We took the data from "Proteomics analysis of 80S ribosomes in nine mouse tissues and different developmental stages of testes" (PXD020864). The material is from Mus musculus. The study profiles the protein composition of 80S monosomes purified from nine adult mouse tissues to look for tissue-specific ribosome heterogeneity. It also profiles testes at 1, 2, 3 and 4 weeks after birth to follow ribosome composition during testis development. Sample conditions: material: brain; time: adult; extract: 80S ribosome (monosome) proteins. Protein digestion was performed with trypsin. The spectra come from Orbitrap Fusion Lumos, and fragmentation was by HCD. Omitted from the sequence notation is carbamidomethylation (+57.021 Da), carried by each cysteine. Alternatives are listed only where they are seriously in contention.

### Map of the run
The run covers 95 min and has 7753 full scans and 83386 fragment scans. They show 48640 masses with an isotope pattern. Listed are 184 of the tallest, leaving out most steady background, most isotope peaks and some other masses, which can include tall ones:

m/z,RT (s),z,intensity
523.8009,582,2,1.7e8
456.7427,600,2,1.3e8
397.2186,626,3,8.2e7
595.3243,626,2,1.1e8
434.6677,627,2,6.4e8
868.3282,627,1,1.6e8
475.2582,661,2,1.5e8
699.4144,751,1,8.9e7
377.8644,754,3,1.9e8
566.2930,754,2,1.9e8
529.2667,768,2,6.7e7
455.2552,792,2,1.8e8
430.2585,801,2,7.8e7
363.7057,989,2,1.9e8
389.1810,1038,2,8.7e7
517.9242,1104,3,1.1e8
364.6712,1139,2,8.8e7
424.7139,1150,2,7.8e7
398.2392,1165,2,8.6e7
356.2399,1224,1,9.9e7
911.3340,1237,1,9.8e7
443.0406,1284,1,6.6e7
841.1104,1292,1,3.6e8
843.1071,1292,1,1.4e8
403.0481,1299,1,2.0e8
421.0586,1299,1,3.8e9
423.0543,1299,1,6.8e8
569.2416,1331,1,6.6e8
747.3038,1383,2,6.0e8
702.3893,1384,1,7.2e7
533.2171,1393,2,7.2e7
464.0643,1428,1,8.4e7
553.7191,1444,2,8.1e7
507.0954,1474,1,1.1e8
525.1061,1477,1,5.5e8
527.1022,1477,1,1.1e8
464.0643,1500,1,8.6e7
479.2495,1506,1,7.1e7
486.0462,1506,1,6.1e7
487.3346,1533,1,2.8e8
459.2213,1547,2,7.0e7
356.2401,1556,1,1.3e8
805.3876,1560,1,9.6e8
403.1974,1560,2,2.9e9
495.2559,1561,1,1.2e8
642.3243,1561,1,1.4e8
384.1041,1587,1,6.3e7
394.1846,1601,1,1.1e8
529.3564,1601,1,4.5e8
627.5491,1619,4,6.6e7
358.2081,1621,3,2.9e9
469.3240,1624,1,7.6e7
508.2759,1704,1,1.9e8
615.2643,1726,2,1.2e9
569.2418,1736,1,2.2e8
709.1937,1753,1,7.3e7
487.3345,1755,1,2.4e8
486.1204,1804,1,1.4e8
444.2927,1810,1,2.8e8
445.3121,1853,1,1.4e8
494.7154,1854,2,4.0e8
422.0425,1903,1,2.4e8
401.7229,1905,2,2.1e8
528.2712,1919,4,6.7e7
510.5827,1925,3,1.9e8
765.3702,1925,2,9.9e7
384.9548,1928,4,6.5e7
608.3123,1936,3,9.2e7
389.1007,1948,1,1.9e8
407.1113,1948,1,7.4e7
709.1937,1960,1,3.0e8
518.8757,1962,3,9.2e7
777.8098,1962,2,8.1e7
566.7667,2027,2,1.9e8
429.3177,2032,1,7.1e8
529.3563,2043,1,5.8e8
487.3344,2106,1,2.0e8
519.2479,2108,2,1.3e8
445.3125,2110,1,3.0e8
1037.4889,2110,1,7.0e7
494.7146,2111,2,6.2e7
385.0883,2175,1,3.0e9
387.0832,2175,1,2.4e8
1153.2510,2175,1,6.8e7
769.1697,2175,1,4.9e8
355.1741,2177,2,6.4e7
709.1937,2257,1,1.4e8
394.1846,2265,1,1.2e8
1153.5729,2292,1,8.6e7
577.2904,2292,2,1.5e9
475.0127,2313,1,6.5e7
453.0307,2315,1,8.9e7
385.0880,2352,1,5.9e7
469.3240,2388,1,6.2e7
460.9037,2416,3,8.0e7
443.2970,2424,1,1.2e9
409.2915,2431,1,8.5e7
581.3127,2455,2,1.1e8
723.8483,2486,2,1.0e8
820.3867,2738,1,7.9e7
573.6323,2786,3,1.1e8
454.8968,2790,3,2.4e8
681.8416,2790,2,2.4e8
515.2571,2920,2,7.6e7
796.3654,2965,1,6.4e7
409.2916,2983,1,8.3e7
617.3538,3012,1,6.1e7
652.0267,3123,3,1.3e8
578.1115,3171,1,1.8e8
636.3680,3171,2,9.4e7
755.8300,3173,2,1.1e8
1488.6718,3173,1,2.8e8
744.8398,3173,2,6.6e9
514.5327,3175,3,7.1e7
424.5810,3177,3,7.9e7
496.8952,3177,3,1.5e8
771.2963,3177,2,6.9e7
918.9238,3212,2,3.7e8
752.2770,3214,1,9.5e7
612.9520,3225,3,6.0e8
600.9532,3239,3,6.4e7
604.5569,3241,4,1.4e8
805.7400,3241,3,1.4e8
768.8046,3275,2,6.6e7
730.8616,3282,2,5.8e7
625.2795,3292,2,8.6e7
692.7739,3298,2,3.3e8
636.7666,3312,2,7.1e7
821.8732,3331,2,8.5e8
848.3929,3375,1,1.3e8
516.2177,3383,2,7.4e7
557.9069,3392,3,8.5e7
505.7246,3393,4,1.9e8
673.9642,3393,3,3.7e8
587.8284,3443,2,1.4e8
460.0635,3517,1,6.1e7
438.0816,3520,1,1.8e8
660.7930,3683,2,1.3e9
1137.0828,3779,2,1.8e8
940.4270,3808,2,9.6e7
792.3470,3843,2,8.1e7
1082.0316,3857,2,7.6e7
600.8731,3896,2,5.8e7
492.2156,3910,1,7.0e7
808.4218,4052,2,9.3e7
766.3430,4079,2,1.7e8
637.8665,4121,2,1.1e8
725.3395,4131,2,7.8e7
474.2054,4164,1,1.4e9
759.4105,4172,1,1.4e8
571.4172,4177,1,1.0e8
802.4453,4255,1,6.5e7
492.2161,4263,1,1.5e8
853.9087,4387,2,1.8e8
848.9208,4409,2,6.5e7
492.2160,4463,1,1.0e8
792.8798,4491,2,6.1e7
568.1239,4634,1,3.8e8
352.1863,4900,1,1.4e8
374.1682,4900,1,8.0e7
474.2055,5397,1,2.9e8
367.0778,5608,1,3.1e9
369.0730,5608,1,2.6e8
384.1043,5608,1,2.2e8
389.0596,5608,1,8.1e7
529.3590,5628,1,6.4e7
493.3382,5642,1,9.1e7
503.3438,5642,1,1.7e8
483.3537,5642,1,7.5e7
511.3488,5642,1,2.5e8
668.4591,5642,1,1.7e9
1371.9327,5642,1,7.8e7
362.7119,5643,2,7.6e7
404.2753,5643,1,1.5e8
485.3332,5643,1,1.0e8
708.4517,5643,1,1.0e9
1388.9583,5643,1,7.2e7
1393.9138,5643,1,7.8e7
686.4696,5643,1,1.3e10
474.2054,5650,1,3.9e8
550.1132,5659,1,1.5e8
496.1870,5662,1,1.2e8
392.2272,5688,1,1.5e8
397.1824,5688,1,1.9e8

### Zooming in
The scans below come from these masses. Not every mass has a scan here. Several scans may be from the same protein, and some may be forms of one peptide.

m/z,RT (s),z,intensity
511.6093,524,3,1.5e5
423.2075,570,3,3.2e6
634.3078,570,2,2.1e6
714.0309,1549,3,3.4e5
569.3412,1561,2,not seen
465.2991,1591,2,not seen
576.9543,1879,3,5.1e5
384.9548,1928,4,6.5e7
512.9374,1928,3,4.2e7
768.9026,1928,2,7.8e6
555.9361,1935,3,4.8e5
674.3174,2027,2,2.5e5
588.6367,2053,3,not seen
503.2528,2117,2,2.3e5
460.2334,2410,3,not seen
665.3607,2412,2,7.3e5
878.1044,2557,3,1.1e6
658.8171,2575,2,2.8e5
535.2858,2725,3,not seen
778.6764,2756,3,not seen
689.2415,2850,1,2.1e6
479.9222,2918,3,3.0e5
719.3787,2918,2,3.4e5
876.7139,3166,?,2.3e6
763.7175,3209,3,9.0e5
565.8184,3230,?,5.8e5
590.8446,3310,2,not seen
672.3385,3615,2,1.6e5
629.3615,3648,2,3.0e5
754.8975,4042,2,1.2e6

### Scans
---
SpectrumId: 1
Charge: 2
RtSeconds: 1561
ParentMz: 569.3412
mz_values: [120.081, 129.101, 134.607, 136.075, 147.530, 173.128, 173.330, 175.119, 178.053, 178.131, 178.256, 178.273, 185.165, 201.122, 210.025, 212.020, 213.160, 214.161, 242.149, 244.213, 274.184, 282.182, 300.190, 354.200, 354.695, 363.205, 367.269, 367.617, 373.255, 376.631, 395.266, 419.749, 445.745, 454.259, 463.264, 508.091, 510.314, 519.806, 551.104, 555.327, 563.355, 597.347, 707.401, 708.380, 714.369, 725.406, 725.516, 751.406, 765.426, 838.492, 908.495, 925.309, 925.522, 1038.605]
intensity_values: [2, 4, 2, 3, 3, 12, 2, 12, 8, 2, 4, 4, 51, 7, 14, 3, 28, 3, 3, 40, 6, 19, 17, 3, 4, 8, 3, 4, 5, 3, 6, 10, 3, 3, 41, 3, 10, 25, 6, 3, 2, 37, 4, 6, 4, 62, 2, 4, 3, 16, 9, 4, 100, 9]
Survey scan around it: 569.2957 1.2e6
Ion assignments: 175.119 = y1 +R | 274.184 = y2 +V | 373.255 = y3 +V | 510.314 = y4 +H | 597.347 = y5 +S | 725.406 = y6 +Q | 363.205 = y6^2+ | 838.492 = y7 +I | 419.749 = y7^2+ | 925.522 = y8 +S | 463.264 = y8^2+ | 1038.605 = y9 +L | 519.806 = y9^2+ | 213.160 = b2 +VL | 300.190 = b3 +S | 765.426 = b7 | 707.401 = y6-18 | 708.380 = y6-17 | 354.200 = y6-18^2+ | 354.695 = y6-17^2+ | 908.495 = y8-17 | 454.259 = y8-18^2+ | 282.182 = b3-18 | 395.266 = b4-18 | 185.165 = a2 | 173.128 = int LS-28 | 201.122 = int LS | 242.149 = int IQ | 214.161 = b2 iso1
Likeliest peptide: VLSIQSHVVR
How sure: 99%

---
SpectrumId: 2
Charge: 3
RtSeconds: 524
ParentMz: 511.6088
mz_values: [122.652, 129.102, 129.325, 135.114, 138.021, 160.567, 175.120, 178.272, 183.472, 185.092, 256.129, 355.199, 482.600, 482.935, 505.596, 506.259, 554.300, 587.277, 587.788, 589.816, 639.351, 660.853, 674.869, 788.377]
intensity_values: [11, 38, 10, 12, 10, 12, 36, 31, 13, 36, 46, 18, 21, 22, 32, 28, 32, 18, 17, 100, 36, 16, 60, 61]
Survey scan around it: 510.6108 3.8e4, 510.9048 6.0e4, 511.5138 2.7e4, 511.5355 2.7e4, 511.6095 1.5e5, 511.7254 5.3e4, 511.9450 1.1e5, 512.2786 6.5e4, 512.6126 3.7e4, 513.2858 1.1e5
Ion assignments: 175.120 = y1 +R | 554.300 = y11^2+ | 589.816 = y12^2+ +A | 639.351 = y13^2+ +V | 674.869 = y14^2+ +A | 482.600 = y15^3+ +P | 185.092 = b2 +SP | 256.129 = b3 +A | 355.199 = b4 +V | 482.935 = y15^3+ iso1
Likeliest peptide: SPAVASGHRPGAGGRR
How sure: 90%

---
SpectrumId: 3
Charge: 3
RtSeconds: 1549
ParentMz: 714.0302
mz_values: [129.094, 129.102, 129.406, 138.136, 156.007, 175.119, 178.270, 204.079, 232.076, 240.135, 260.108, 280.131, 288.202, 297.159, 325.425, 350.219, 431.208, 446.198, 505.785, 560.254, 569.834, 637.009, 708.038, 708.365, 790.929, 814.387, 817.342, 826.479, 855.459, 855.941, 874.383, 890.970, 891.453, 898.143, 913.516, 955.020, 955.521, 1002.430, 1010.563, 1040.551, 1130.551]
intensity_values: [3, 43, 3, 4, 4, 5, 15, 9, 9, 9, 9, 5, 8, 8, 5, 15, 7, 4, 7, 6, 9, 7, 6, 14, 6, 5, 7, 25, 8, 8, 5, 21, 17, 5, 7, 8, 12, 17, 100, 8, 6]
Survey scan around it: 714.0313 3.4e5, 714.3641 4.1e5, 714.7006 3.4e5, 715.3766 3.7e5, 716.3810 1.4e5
Ion assignments: 175.119 = y1 +R | 288.202 = y2 +L | 826.479 = y7 | 913.516 = y8 +S | 1010.563 = y9 +P | 505.785 = y9^2+ | 569.834 = y10^2+ +K | 790.929 = y15^2+ | 855.459 = y16^2+ +E | 890.970 = y17^2+ +A | 955.020 = y18^2+ +K | 637.009 = y18^3+ | 232.076 = b2 +CA | 431.208 = b4 +KA | 560.254 = b5 +E | 817.342 = b8 +AGE | 874.383 = b9 +G | 1002.430 = b10 +Q | 204.079 = a2 | 708.038 = p-18^3+ | 708.365 = p-17^3+ | 297.159 = int PAQ | 955.521 = y18^2+ iso1
Likeliest peptide: CAKAEAGEGQKPSPAQLELR
How sure: 99%

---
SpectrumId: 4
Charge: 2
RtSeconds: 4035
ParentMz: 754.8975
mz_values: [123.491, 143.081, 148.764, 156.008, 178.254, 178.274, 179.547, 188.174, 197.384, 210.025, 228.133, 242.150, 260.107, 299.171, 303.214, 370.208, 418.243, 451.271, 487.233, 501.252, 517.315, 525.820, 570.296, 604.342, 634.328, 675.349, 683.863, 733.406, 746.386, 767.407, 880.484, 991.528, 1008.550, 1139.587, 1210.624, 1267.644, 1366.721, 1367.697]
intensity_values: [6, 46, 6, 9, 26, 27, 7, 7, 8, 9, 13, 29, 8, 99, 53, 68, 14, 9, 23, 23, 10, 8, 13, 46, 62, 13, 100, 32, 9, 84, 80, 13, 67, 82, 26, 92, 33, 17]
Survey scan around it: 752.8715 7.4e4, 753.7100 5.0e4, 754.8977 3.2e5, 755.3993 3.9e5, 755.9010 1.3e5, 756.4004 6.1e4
Ion assignments: 1008.550 = y8 | 1139.587 = y9 +M | 570.296 = y9^2+ | 1267.644 = y10 +Q | 634.328 = y10^2+ | 242.150 = b2 +QL | 370.208 = b3 +Q | 501.252 = b4 +M | 991.528 = y8-17 | 746.386 = p-17^2+
Likeliest peptide: QLQMKTQQQFTK
How sure: 90%

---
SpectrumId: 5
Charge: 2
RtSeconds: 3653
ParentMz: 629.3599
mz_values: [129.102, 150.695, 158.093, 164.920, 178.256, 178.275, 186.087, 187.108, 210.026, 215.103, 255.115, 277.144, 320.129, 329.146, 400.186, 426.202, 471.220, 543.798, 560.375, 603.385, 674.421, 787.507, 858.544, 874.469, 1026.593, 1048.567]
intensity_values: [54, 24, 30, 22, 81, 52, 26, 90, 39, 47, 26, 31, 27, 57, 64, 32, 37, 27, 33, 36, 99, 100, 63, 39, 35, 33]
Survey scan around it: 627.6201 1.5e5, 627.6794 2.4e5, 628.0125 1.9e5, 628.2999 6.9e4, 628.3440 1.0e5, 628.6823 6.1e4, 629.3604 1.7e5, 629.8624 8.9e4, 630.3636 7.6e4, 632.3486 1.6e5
Ion assignments: 603.385 = y5 | 674.421 = y6 +A | 787.507 = y7 +I | 858.544 = y8 +A | 215.103 = b2 +DV | 329.146 = b3 +N | 400.186 = b4 +A | 471.220 = b5 +A | 129.102 = y1-18 | 1026.593 = y10-17 | 187.108 = a2 | 158.093 = int NA-28 | 186.087 = int NA
Likeliest peptide: DVNAAIAAIK(carb)TK
How sure: 80%
Also possible: DVNAAIAAIKTK(carb) (5%)

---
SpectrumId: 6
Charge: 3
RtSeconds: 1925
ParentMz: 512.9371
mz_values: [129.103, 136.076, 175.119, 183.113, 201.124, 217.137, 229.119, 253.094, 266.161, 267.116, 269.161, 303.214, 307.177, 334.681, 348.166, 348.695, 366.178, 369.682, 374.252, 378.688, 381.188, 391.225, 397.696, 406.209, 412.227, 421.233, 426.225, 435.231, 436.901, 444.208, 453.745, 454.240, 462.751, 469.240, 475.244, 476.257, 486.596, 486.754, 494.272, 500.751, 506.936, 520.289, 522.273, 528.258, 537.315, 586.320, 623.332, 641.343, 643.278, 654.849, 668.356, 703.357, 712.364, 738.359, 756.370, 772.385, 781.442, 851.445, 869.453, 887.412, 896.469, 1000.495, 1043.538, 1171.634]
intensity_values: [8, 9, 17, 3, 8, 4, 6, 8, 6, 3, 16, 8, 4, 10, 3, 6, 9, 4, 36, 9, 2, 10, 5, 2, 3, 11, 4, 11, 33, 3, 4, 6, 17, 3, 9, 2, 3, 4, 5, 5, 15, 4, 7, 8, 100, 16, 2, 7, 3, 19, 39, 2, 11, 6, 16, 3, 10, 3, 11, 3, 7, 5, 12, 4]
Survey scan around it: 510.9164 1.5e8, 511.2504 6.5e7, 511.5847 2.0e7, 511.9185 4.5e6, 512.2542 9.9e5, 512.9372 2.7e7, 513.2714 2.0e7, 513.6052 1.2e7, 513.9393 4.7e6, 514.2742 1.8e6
Ion assignments: 175.119 = y1 +R | 303.214 = y2 +K | 374.252 = y3 +A | 537.315 = y4 +Y | 269.161 = y4^2+ | 668.356 = y5 +M | 334.681 = y5^2+ | 781.442 = y6 +L | 391.225 = y6^2+ | 896.469 = y7 +D | 1043.538 = y8 +F | 522.273 = y8^2+ | 1171.634 = y9 +K | 586.320 = y9^2+ | 654.849 = y10^2+ +H | 436.901 = y10^3+ | 712.364 = y11^2+ +D | 475.244 = y11^3+ | 229.119 = b2 +LD | 366.178 = b3 +H | 494.272 = b4 +K | 641.343 = b5 +F | 756.370 = b6 +D | 378.688 = b6^2+ | 869.453 = b7 +L | 435.231 = b7^2+ | 1000.495 = b8 +M | 500.751 = b8^2+ | 520.289 = y4-17 | 703.357 = y11-18^2+ | 348.166 = b3-18 | 623.332 = b5-18 | 738.359 = b6-18 | 369.682 = b6-18^2+ | 851.445 = b7-18 | 426.225 = b7-18^2+ | 201.124 = a2 | 506.936 = p-18^3+ | 253.094 = int DH | 266.161 = int HK | 381.188 = int DHK | 528.258 = int DHKF | 136.076 = immonium Y
Likeliest peptide: LDHKFDLMYAKR
How sure: 99%

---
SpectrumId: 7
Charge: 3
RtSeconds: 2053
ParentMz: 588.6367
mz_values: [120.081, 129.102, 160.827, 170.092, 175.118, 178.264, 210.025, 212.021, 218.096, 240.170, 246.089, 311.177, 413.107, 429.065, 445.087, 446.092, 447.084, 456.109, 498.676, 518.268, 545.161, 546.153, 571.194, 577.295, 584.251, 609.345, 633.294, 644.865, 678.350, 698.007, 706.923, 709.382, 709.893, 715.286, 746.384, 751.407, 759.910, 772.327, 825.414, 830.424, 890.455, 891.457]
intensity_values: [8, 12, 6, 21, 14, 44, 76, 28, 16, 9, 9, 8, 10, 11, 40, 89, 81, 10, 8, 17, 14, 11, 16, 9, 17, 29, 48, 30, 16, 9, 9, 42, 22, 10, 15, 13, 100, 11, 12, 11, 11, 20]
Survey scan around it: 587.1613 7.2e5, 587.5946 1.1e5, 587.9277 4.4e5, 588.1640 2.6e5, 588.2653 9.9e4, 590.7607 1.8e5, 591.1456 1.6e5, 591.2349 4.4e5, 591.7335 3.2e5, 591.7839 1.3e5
Ion assignments: 175.118 = y1 +R | 609.345 = y10^2+ | 644.865 = y11^2+ +A | 709.382 = y12^2+ +E | 759.910 = y13^2+ +T | 246.089 = b2 +NM | 751.407 = y13-17^2+ | 218.096 = a2
Likeliest peptide: NMTEALLELHGHSRR
How sure: 90%
Likely also present: HM(ox)ALDMGNEIDTQNR, 3+, precursor 587.59. Ions: 518.268 = y4 | 584.251 = b5 | 633.294 = y5 | 715.286 = b6

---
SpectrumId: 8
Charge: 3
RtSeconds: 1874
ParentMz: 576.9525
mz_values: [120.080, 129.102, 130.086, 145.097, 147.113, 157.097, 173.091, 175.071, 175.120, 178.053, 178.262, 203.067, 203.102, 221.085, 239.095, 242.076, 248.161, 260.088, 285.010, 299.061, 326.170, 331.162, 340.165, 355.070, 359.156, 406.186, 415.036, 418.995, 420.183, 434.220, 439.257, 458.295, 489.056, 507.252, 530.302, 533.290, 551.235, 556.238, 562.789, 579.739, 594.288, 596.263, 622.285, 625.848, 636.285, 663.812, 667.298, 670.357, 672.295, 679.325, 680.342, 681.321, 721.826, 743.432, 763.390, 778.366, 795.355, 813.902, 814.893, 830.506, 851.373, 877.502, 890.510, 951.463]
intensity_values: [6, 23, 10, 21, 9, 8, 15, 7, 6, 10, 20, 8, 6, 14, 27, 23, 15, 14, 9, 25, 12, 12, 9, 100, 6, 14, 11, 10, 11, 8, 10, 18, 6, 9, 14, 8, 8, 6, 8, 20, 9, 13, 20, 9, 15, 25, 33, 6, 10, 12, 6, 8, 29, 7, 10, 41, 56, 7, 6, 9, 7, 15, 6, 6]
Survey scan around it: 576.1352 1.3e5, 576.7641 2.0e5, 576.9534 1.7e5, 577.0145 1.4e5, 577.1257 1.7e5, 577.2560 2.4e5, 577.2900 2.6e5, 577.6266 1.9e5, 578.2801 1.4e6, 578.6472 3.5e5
Ion assignments: 147.113 = y1 +K | 248.161 = y2 +T | 458.295 = y4 +PI | 743.432 = y7 +DGI | 890.510 = y8 +F | 594.288 = y10^2+ +HC | 679.325 = b6 | 340.165 = b6^2+ | 420.183 = b7^2+ +C | 551.235 = b9^2+ +FD | 579.739 = b10^2+ +G | 636.285 = b11^2+ +I | 129.102 = y1-18 | 130.086 = y1-17 | 331.162 = b6-18^2+ | 120.080 = immonium F
Likeliest peptide: AANREHCFDGIPITK
How sure: 99%

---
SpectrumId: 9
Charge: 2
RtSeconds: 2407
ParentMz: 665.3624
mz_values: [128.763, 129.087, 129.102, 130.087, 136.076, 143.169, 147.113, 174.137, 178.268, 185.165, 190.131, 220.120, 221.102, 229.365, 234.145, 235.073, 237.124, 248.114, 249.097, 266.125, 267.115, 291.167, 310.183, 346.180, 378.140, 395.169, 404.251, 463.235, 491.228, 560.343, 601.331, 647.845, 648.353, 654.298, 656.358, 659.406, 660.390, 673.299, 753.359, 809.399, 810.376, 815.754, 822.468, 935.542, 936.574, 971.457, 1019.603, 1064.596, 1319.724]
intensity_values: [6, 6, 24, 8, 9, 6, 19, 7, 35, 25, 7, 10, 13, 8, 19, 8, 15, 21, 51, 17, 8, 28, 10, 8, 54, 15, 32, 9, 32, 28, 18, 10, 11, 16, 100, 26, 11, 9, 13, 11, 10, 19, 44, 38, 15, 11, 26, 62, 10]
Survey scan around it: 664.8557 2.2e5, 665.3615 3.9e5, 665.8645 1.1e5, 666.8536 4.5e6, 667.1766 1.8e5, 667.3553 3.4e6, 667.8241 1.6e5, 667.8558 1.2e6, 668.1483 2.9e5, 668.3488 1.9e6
Ion assignments: 147.113 = y1 +K | 234.145 = y2 +S | 291.167 = y3 +G | 404.251 = y4 +L | 560.343 = y6 +GV | 659.406 = y7 +V | 822.468 = y8 +Y | 935.542 = y9 +L | 1064.596 = y10 +E | 601.331 = y11^2+ +H | 266.125 = b2 +QH | 395.169 = b3 +E | 129.102 = y1-18 | 130.087 = y1-17 | 248.114 = b2-18 | 249.097 = b2-17 | 378.140 = b3-17 | 491.228 = b4-17 | 654.298 = b5-17 | 753.359 = b6-17 | 809.399 = b7-18 | 810.376 = b7-17 | 656.358 = p-18^2+ | 136.076 = immonium Y
Likeliest peptide: QHELYVGVLGSK
How sure: 99%

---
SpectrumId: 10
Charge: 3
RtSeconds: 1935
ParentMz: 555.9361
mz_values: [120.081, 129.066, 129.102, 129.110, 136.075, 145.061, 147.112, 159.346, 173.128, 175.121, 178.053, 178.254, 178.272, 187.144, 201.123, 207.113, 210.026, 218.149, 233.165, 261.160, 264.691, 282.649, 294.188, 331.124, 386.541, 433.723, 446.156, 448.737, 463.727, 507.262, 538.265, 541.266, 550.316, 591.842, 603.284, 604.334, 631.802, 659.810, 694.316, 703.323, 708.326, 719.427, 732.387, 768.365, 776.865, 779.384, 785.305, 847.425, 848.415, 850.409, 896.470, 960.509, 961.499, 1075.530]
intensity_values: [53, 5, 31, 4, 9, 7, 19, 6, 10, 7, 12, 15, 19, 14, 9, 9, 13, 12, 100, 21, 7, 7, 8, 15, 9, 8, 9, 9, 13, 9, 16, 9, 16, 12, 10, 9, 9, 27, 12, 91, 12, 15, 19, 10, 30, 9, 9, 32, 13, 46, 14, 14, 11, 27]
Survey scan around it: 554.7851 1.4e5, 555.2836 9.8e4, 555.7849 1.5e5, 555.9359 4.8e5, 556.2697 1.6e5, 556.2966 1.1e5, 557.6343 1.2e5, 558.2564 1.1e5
Ion assignments: 147.112 = y1 +K | 218.149 = y2 +A | 604.334 = y5 +EEK | 732.387 = y6 +Q | 847.425 = y7 +D | 960.509 = y8 +L | 1075.530 = y9 +D | 538.265 = y9^2+ | 659.810 = y12^2+ +GGE | 703.323 = y13^2+ +S | 776.865 = y14^2+ +F | 261.160 = b2 +IF | 129.102 = y1-18 | 201.123 = y2-17 | 694.316 = y13-18^2+ | 233.165 = a2 | 145.061 = int SG | 331.124 = int SGGE | 120.081 = immonium F
Likeliest peptide: IFSGGEDLDQEEKAK
How sure: 99%

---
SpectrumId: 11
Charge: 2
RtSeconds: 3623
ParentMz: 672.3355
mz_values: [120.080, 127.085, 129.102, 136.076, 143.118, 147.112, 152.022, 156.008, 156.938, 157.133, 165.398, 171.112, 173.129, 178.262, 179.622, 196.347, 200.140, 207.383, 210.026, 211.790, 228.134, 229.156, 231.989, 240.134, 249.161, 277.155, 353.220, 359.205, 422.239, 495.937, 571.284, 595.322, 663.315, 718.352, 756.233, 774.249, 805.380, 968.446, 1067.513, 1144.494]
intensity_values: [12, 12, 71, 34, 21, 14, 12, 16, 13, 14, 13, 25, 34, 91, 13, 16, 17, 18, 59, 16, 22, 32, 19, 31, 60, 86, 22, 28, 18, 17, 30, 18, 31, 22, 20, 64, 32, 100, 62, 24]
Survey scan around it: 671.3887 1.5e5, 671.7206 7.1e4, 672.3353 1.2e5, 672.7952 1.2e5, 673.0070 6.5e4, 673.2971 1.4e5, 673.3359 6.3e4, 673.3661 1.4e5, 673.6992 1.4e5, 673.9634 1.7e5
Ion assignments: 359.205 = y3 +SPR | 571.284 = y5 +PD | 718.352 = y6 +F | 805.380 = y7 +S | 968.446 = y8 +Y | 1067.513 = y9 +V | 277.155 = b2 +IY | 249.161 = a2 | 120.080 = immonium F | 136.076 = immonium Y
Likeliest peptide: IYVYSFPDSPR
How sure: 99%

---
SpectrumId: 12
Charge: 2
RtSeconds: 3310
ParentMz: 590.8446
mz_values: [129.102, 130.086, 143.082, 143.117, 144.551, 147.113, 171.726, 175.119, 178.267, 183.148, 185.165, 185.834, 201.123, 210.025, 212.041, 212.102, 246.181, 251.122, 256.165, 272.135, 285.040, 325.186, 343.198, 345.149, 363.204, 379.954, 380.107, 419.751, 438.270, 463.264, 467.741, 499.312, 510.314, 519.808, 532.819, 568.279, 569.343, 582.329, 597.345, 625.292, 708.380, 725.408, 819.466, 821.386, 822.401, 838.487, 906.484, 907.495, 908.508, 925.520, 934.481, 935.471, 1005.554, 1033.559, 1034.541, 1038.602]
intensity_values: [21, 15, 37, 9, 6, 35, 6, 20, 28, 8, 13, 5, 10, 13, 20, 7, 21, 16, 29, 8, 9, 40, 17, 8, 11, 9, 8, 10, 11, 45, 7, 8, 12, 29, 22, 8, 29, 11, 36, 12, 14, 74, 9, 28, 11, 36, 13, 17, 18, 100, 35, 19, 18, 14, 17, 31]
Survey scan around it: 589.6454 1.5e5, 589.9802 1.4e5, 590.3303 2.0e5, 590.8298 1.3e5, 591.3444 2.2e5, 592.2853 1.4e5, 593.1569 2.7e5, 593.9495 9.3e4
Relative to scan 1, the neutral mass is about 43.01 Da heavier. The peaks in common include scan 1's y6, y6^2+, y7, y7^2+, y8, y8^2+, y9 and y9^2+. Shifted by that mass: scan 1's b2 to 256.165, b3 to 343.198.
Ion assignments: 175.119 = y1 +R | 510.314 = y4 +HVV | 597.345 = y5 +S | 725.408 = y6 +Q | 363.204 = y6^2+ | 838.487 = y7 +I | 419.751 = y7^2+ | 925.520 = y8 +S | 463.264 = y8^2+ | 1038.602 = y9 +L | 519.808 = y9^2+ | 143.082 = b1 +(carb)-V | 256.165 = b2 +L | 343.198 = b3 +S | 907.495 = b8 | 708.380 = y6-17 | 325.186 = b3-18 | 438.270 = b4-18 | 582.329 = p-17^2+ | 201.123 = int LS
Likeliest peptide: (carb)-VLSIQSHVVR
How sure: 90%

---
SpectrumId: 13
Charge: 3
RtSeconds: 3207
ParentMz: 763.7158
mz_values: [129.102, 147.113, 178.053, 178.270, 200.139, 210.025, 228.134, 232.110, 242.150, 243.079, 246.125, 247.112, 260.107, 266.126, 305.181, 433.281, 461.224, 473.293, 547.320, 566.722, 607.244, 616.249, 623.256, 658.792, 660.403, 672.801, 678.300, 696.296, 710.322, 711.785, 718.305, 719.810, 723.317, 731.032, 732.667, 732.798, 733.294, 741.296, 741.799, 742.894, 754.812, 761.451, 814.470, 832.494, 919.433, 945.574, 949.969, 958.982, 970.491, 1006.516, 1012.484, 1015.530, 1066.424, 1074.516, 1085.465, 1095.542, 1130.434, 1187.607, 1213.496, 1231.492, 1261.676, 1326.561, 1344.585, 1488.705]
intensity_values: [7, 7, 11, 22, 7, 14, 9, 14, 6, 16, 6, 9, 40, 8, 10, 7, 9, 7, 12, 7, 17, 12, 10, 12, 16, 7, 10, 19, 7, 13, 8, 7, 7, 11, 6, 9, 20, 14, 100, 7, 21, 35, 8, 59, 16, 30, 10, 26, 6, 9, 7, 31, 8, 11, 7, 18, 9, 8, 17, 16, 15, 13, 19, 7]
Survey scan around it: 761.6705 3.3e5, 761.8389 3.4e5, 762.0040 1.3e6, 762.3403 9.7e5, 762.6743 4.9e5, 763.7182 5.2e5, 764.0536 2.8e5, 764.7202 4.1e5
Ion assignments: 147.113 = y1 +K | 305.181 = y3 +TG | 433.281 = y4 +K | 547.320 = y5 +N | 660.403 = y6 +L | 761.451 = y7 +T | 832.494 = y8 +A | 945.574 = y9 +L | 473.293 = y9^2+ | 958.982 = y18^2+ | 1015.530 = y19^2+ +I | 1095.542 = y20^2+ +C | 260.107 = b2 +VC | 1130.434 = b10 | 1231.492 = b11 +T | 616.249 = b11^2+ | 1344.585 = b12 +L | 672.801 = b12^2+ | 129.102 = y1-18 | 814.470 = y8-18 | 949.969 = y18-18^2+ | 1006.516 = y19-18^2+ | 1213.496 = b11-18 | 607.244 = b11-18^2+ | 1326.561 = b12-18 | 232.110 = a2 | 200.139 = int LN-28 | 228.134 = int LN
Likeliest peptide: VCIDSEHSSDTLLATLNKTGK
How sure: 99%

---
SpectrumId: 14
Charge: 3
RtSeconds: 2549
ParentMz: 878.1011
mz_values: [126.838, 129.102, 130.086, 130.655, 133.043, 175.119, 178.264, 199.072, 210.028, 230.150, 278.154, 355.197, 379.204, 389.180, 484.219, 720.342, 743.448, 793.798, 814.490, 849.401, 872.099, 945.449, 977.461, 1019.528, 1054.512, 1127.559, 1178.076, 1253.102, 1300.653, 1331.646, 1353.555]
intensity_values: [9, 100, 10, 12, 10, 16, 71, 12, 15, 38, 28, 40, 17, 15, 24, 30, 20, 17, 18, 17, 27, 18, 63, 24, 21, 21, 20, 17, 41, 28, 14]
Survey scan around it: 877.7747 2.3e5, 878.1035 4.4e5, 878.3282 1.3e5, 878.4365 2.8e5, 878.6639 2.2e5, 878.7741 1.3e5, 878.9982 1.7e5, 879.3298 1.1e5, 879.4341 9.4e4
Ion assignments: 278.154 = y2 +KM | 379.204 = y3 +T | 977.461 = y9 | 1331.646 = y12 +PEK | 743.448 = b6 | 814.490 = b7 +A | 1300.653 = b11 | 872.099 = p-17^3+ | 355.197 = int PEK | 389.180 = int PYQ
Likeliest peptide: KPYQLIAQDNEPEKPVADSETKM as its M+1 isotope
How sure: 85%

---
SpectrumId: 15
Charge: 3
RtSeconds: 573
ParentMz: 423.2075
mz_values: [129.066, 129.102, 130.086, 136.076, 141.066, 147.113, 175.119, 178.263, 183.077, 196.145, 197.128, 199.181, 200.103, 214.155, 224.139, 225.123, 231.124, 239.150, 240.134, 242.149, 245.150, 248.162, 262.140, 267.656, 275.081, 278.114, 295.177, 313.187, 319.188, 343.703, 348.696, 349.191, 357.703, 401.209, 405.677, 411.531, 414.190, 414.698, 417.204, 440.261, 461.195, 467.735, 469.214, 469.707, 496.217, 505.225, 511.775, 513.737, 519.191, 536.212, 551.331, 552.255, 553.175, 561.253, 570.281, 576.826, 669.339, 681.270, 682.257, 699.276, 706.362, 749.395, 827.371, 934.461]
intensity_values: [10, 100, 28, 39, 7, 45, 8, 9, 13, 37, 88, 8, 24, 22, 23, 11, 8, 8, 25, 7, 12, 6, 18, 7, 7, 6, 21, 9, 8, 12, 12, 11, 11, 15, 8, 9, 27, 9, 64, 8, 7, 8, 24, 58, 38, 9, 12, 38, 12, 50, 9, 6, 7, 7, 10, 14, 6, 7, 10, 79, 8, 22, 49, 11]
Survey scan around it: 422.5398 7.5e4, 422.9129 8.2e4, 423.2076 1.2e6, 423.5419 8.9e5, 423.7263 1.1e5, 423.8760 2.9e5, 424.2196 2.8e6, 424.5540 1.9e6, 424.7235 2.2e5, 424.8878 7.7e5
Ion assignments: 147.113 = y1 +K | 262.140 = y2 +D | 536.212 = y4 +NC | 699.276 = y5 +Y | 827.371 = y6 +K | 414.190 = y6^2+ | 513.737 = y8^2+ +AQ | 570.281 = y9^2+ +L | 242.149 = b2 +QL | 313.187 = b3 +A | 561.253 = b9^2+ | 129.102 = y1-18 | 130.086 = y1-17 | 519.191 = y4-17 | 681.270 = y5-18 | 682.257 = y5-17 | 405.677 = y6-17^2+ | 469.214 = y7-18^2+ | 469.707 = y7-17^2+ | 505.225 = y8-17^2+ | 224.139 = b2-18 | 225.123 = b2-17 | 295.177 = b3-18 | 551.331 = b5-18 | 357.703 = b6-18^2+ | 552.255 = b9-18^2+ | 214.155 = a2 | 417.204 = p-18^3+ | 200.103 = int AQ | 275.081 = int NC | 278.114 = int YN | 553.175 = int YNCD | 136.076 = immonium Y
Likeliest peptide: QLAQKYNCDK
How sure: 99%

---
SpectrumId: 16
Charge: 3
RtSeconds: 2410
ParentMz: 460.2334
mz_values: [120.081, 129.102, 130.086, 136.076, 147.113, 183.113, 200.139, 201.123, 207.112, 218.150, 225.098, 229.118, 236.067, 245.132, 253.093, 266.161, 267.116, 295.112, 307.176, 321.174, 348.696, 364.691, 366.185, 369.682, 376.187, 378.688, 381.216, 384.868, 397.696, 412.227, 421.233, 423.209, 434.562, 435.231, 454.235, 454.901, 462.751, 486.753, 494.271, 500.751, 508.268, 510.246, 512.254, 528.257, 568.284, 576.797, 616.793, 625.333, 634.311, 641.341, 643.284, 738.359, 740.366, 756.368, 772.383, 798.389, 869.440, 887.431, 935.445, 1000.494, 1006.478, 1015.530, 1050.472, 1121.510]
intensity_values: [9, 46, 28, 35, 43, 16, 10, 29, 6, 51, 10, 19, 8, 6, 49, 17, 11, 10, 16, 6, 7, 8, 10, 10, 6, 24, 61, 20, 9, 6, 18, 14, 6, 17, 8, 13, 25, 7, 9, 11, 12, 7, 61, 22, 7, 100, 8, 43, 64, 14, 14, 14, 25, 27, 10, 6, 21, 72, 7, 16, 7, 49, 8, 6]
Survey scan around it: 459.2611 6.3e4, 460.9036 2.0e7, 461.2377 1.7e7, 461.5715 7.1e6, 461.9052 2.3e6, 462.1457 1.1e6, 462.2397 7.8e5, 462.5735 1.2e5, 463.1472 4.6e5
Ion assignments: -
Likeliest peptide: none found

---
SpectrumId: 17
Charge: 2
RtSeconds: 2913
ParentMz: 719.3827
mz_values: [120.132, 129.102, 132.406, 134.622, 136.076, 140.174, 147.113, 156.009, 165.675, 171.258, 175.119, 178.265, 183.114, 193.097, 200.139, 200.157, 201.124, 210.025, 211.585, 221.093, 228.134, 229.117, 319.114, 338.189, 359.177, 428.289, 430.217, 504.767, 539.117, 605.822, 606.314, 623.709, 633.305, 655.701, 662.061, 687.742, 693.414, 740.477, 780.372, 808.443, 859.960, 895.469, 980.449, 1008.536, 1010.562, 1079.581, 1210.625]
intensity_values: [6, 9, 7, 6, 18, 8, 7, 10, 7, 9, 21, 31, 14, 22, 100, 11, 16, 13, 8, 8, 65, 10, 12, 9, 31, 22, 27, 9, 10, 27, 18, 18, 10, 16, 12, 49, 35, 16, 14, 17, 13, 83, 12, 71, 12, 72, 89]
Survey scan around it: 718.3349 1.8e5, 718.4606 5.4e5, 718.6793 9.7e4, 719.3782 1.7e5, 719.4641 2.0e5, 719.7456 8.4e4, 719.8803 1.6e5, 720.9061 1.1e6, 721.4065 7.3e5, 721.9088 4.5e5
Ion assignments: 175.119 = y1 +R | 693.414 = y6 | 808.443 = y7 +D | 895.469 = y8 +S | 1008.536 = y9 +L | 504.767 = y9^2+ | 1079.581 = y10 +A | 1210.625 = y11 +M | 605.822 = y11^2+ | 228.134 = b2 +NI | 359.177 = b3 +M | 430.217 = b4 +A | 200.139 = a2 | 183.114 = int LS-18 | 201.124 = int LS | 136.076 = immonium Y
Likeliest peptide: NIMALSDGGKLYR
How sure: 90%

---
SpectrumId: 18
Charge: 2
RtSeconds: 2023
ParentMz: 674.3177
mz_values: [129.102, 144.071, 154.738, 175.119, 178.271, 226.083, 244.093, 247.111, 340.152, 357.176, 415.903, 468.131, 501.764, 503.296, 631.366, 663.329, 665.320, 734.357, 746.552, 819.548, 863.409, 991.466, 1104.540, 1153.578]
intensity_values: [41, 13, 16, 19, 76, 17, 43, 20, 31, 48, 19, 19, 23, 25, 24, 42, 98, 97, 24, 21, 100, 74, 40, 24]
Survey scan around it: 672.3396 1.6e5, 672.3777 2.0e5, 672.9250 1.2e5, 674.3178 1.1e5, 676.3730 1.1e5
Ion assignments: 175.119 = y1 +R | 503.296 = y4 +SQL | 663.329 = y5 +C | 734.357 = y6 +A | 863.409 = y7 +E | 991.466 = y8 +Q | 1104.540 = y9 +L | 244.093 = b2 +QD | 357.176 = b3 +L | 226.083 = b2-18 | 340.152 = b3-17 | 665.320 = p-18^2+
Likeliest peptide: QDLQEACSQLR
How sure: 99%

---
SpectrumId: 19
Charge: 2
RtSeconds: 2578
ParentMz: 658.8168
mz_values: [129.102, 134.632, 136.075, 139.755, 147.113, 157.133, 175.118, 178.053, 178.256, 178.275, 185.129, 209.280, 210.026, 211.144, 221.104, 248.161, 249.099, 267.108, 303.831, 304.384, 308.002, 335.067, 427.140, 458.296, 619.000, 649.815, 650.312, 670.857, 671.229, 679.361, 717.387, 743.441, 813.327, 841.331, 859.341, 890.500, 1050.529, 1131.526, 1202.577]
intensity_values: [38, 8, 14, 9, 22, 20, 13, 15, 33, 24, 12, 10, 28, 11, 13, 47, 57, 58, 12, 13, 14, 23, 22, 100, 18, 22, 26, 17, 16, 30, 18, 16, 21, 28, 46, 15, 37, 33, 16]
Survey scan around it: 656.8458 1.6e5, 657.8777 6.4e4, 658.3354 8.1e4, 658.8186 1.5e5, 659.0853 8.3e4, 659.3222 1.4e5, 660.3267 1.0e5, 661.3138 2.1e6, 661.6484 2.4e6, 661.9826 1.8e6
Against scan 8, this peptide measures about 412.22 Da lighter. The peaks in common include that scan's y1, y2, y4 and y8. Moved by the same mass: that scan's b6 to 267.108 (b2 here).
Ion assignments: 147.113 = y1 +K | 248.161 = y2 +T | 458.296 = y4 +PI | 890.500 = y8 | 1050.529 = y9 +C | 267.108 = b2 +EH | 427.140 = b3 +C | 859.341 = b7 | 129.102 = y1-18 | 249.099 = b2-18 | 671.229 = b5-18 | 841.331 = b7-18 | 649.815 = p-18^2+ | 650.312 = p-17^2+ | 211.144 = int IP
Likeliest peptide: EHCFDGIPITK
How sure: 99%

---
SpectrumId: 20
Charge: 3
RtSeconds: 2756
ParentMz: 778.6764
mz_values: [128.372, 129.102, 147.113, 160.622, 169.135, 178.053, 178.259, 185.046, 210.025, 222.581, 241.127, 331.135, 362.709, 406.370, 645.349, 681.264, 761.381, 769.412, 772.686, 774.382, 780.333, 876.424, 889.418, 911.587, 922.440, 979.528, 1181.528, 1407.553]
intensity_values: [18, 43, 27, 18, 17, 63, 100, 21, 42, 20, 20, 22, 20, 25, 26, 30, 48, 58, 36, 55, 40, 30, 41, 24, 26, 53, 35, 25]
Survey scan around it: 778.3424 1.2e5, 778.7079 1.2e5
Ion assignments: 645.349 = y5 | 774.382 = y6 +E | 889.418 = y7 +D | 1181.528 = y9 +YE | 681.264 = b5 | 780.333 = b6 +V | 1407.553 = y11-18
Likeliest peptide: YRDDMVKEDYEDESHVFR as its M+1 isotope
How sure: 90%

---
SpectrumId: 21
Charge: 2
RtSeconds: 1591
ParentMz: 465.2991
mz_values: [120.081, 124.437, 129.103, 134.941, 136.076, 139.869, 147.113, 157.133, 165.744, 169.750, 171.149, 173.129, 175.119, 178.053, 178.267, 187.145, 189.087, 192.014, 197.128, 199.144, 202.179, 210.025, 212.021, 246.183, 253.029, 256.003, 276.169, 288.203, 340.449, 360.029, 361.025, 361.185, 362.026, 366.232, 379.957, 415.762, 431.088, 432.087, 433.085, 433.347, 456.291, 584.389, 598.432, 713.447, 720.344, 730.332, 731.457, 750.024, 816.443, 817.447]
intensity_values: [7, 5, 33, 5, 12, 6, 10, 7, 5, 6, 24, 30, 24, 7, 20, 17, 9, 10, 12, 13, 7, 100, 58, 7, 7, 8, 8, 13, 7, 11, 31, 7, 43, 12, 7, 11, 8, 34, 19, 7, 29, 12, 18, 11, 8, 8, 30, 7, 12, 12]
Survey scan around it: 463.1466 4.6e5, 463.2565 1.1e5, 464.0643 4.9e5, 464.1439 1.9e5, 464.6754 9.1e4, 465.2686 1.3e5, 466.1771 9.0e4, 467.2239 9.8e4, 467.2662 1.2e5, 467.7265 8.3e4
Ion assignments: 175.119 = y1 +R | 288.203 = y2 +I | 456.291 = y4 +AP | 584.389 = y5 +K | 731.457 = y6 +F | 366.232 = y6^2+ | 415.762 = y7^2+ +V | 199.144 = b2 +VV | 171.149 = a2 | 120.081 = immonium F
Likeliest peptide: VVFKAPIR
How sure: 99%

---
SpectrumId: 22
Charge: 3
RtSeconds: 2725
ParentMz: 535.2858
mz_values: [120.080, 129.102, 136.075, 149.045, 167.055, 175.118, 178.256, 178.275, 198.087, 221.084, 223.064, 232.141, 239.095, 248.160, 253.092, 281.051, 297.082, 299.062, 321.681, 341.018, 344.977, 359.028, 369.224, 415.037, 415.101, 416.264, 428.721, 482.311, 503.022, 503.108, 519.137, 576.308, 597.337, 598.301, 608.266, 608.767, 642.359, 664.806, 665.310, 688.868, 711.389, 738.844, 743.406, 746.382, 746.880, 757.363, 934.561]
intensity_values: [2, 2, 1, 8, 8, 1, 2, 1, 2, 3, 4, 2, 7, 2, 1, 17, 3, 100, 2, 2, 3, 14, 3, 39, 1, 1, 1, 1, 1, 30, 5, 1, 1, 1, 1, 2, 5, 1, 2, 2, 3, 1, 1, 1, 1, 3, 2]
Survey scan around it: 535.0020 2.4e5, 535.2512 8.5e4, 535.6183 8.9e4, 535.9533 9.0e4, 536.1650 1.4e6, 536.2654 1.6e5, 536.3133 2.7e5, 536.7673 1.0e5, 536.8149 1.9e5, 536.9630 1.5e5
Ion assignments: 175.118 = y1 +R | 416.264 = y3 +LQ | 642.359 = y5 +PE | 321.681 = y5^2+ | 743.406 = y6 +T | 576.308 = b6 | 120.080 = immonium F
Likeliest peptide: GKGFSVVADTPELQR
How sure: 90%

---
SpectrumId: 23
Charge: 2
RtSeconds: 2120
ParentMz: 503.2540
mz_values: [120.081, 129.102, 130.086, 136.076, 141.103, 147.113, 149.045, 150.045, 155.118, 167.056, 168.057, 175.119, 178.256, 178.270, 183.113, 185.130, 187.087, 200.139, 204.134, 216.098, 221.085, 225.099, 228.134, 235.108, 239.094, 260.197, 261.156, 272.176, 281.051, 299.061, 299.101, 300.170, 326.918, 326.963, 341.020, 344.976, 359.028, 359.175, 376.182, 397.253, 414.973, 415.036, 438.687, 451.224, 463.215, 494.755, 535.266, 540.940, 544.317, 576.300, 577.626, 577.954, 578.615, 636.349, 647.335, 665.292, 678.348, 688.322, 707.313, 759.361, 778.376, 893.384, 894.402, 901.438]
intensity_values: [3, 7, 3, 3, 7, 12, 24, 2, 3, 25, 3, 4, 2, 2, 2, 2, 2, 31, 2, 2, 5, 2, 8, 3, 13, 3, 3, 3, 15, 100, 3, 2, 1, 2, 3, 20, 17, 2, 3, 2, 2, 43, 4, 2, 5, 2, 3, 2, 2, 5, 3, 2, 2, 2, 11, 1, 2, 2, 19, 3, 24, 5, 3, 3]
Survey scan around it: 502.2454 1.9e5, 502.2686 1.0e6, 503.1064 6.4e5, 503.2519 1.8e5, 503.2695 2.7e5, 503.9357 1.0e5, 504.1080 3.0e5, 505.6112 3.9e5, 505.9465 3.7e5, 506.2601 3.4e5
Relative to scan 17, this peptide measures about 432.26 Da lighter. Recurring here: that scan's b2 and b3. Moved by the same mass: that scan's y6 to 261.156 (y3 here), y7 to 376.182 (y4 here), y8 to 463.215 (y5 here), y10 to 647.335 (y7 here), y11 to 778.376 (y8 here).
Ion assignments: 147.113 = y1 +K | 204.134 = y2 +G | 261.156 = y3 +G | 376.182 = y4 +D | 463.215 = y5 +S | 576.300 = y6 +L | 647.335 = y7 +A | 778.376 = y8 +M | 228.134 = b2 +NI | 359.175 = b3 +M | 129.102 = y1-18 | 130.086 = y1-17 | 200.139 = a2
Likeliest peptide: NIMALSDGGK
How sure: 99%
Likely also present: LASHLNLAMCHLK, 3+, precursor 503.27. Ions: 185.130 = b2 | 260.197 = y2 | 397.253 = y3 | 636.349 = b6 | 688.322 = y5 | 759.361 = y6

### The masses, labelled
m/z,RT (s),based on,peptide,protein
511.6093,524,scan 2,SPAVASGHRPGAGGRR,Habp4
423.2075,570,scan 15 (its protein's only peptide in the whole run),QLAQKYNCDK,Uba52 (rests on one peptide)
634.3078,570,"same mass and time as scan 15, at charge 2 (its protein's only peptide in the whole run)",QLAQKYNCDK,Uba52 (rests on one peptide)
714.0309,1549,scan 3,CAKAEAGEGQKPSPAQLELR,Pdxk
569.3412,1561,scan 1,VLSIQSHVVR,Pdxk
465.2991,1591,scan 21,VVFKAPIR,Coro2b
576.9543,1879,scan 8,AANREHCFDGIPITK,Coro2b
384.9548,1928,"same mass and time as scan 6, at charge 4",LDHKFDLMYAKR,Tuba4a (or a close relative)
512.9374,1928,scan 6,LDHKFDLMYAKR,Tuba4a (or a close relative)
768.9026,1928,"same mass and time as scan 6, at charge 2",LDHKFDLMYAKR,Tuba4a (or a close relative)
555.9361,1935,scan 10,IFSGGEDLDQEEKAK,Kiaa0513
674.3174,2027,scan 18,QDLQEACSQLR,Mpp3
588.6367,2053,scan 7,NMTEALLELHGHSRR,Coro2b
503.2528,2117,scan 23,NIMALSDGGK,Calb1
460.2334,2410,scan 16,no label,-
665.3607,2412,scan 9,QHELYVGVLGSK,Ddah1
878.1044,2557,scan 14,KPYQLIAQDNEPEKPVADSETKM as its M+1 isotope,Slc1a3
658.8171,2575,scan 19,EHCFDGIPITK,Coro2b
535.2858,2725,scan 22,GKGFSVVADTPELQR,Lasp1
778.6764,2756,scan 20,YRDDMVKEDYEDESHVFR as its M+1 isotope,Habp4
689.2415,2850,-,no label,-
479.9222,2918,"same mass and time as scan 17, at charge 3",NIMALSDGGKLYR,Calb1
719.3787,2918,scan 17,NIMALSDGGKLYR,Calb1
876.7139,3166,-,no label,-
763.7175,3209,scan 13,VCIDSEHSSDTLLATLNKTGK,Atox1
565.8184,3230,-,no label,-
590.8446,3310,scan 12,(carb)-VLSIQSHVVR,Pdxk
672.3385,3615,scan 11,IYVYSFPDSPR,Wdr45
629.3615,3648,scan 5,DVNAAIAAIK(carb)TK (site uncertain),Tuba4a
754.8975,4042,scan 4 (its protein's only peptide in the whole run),QLQMKTQQQFTK,Ankhd1 (rests on one peptide)

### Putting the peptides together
- Scans 1, 3 and 12: 2 peptides of Pyridoxal kinase (Pdxk, Q8K183). These scans cover residues 7-16 and 273-292 of its 312 residues.
- Scans 2 and 20: 2 peptides of Intracellular hyaluronan-binding protein 4 (Habp4, Q9JKS5). These scans cover residues 74-89 and 328-345 of its 411 residues.
- Scans 5 and 6: 2 peptides of Tubulin alpha-4A chain (Tuba4a, P68368). These scans cover residues 327-338 and 391-402 of its 448 residues. 1 of the peptides could also come from a close relative.
- Scans 7, 8, 19 and 21: 4 peptides of Coronin-2B (Coro2b, Q8BH44). These scans cover residues 24-38, 125-139 and 407-414 of its 480 residues.
- Scans 17 and 23: 2 peptides of Calbindin (Calb1, P12658). These scans cover residues 237-249 of its 261 residues.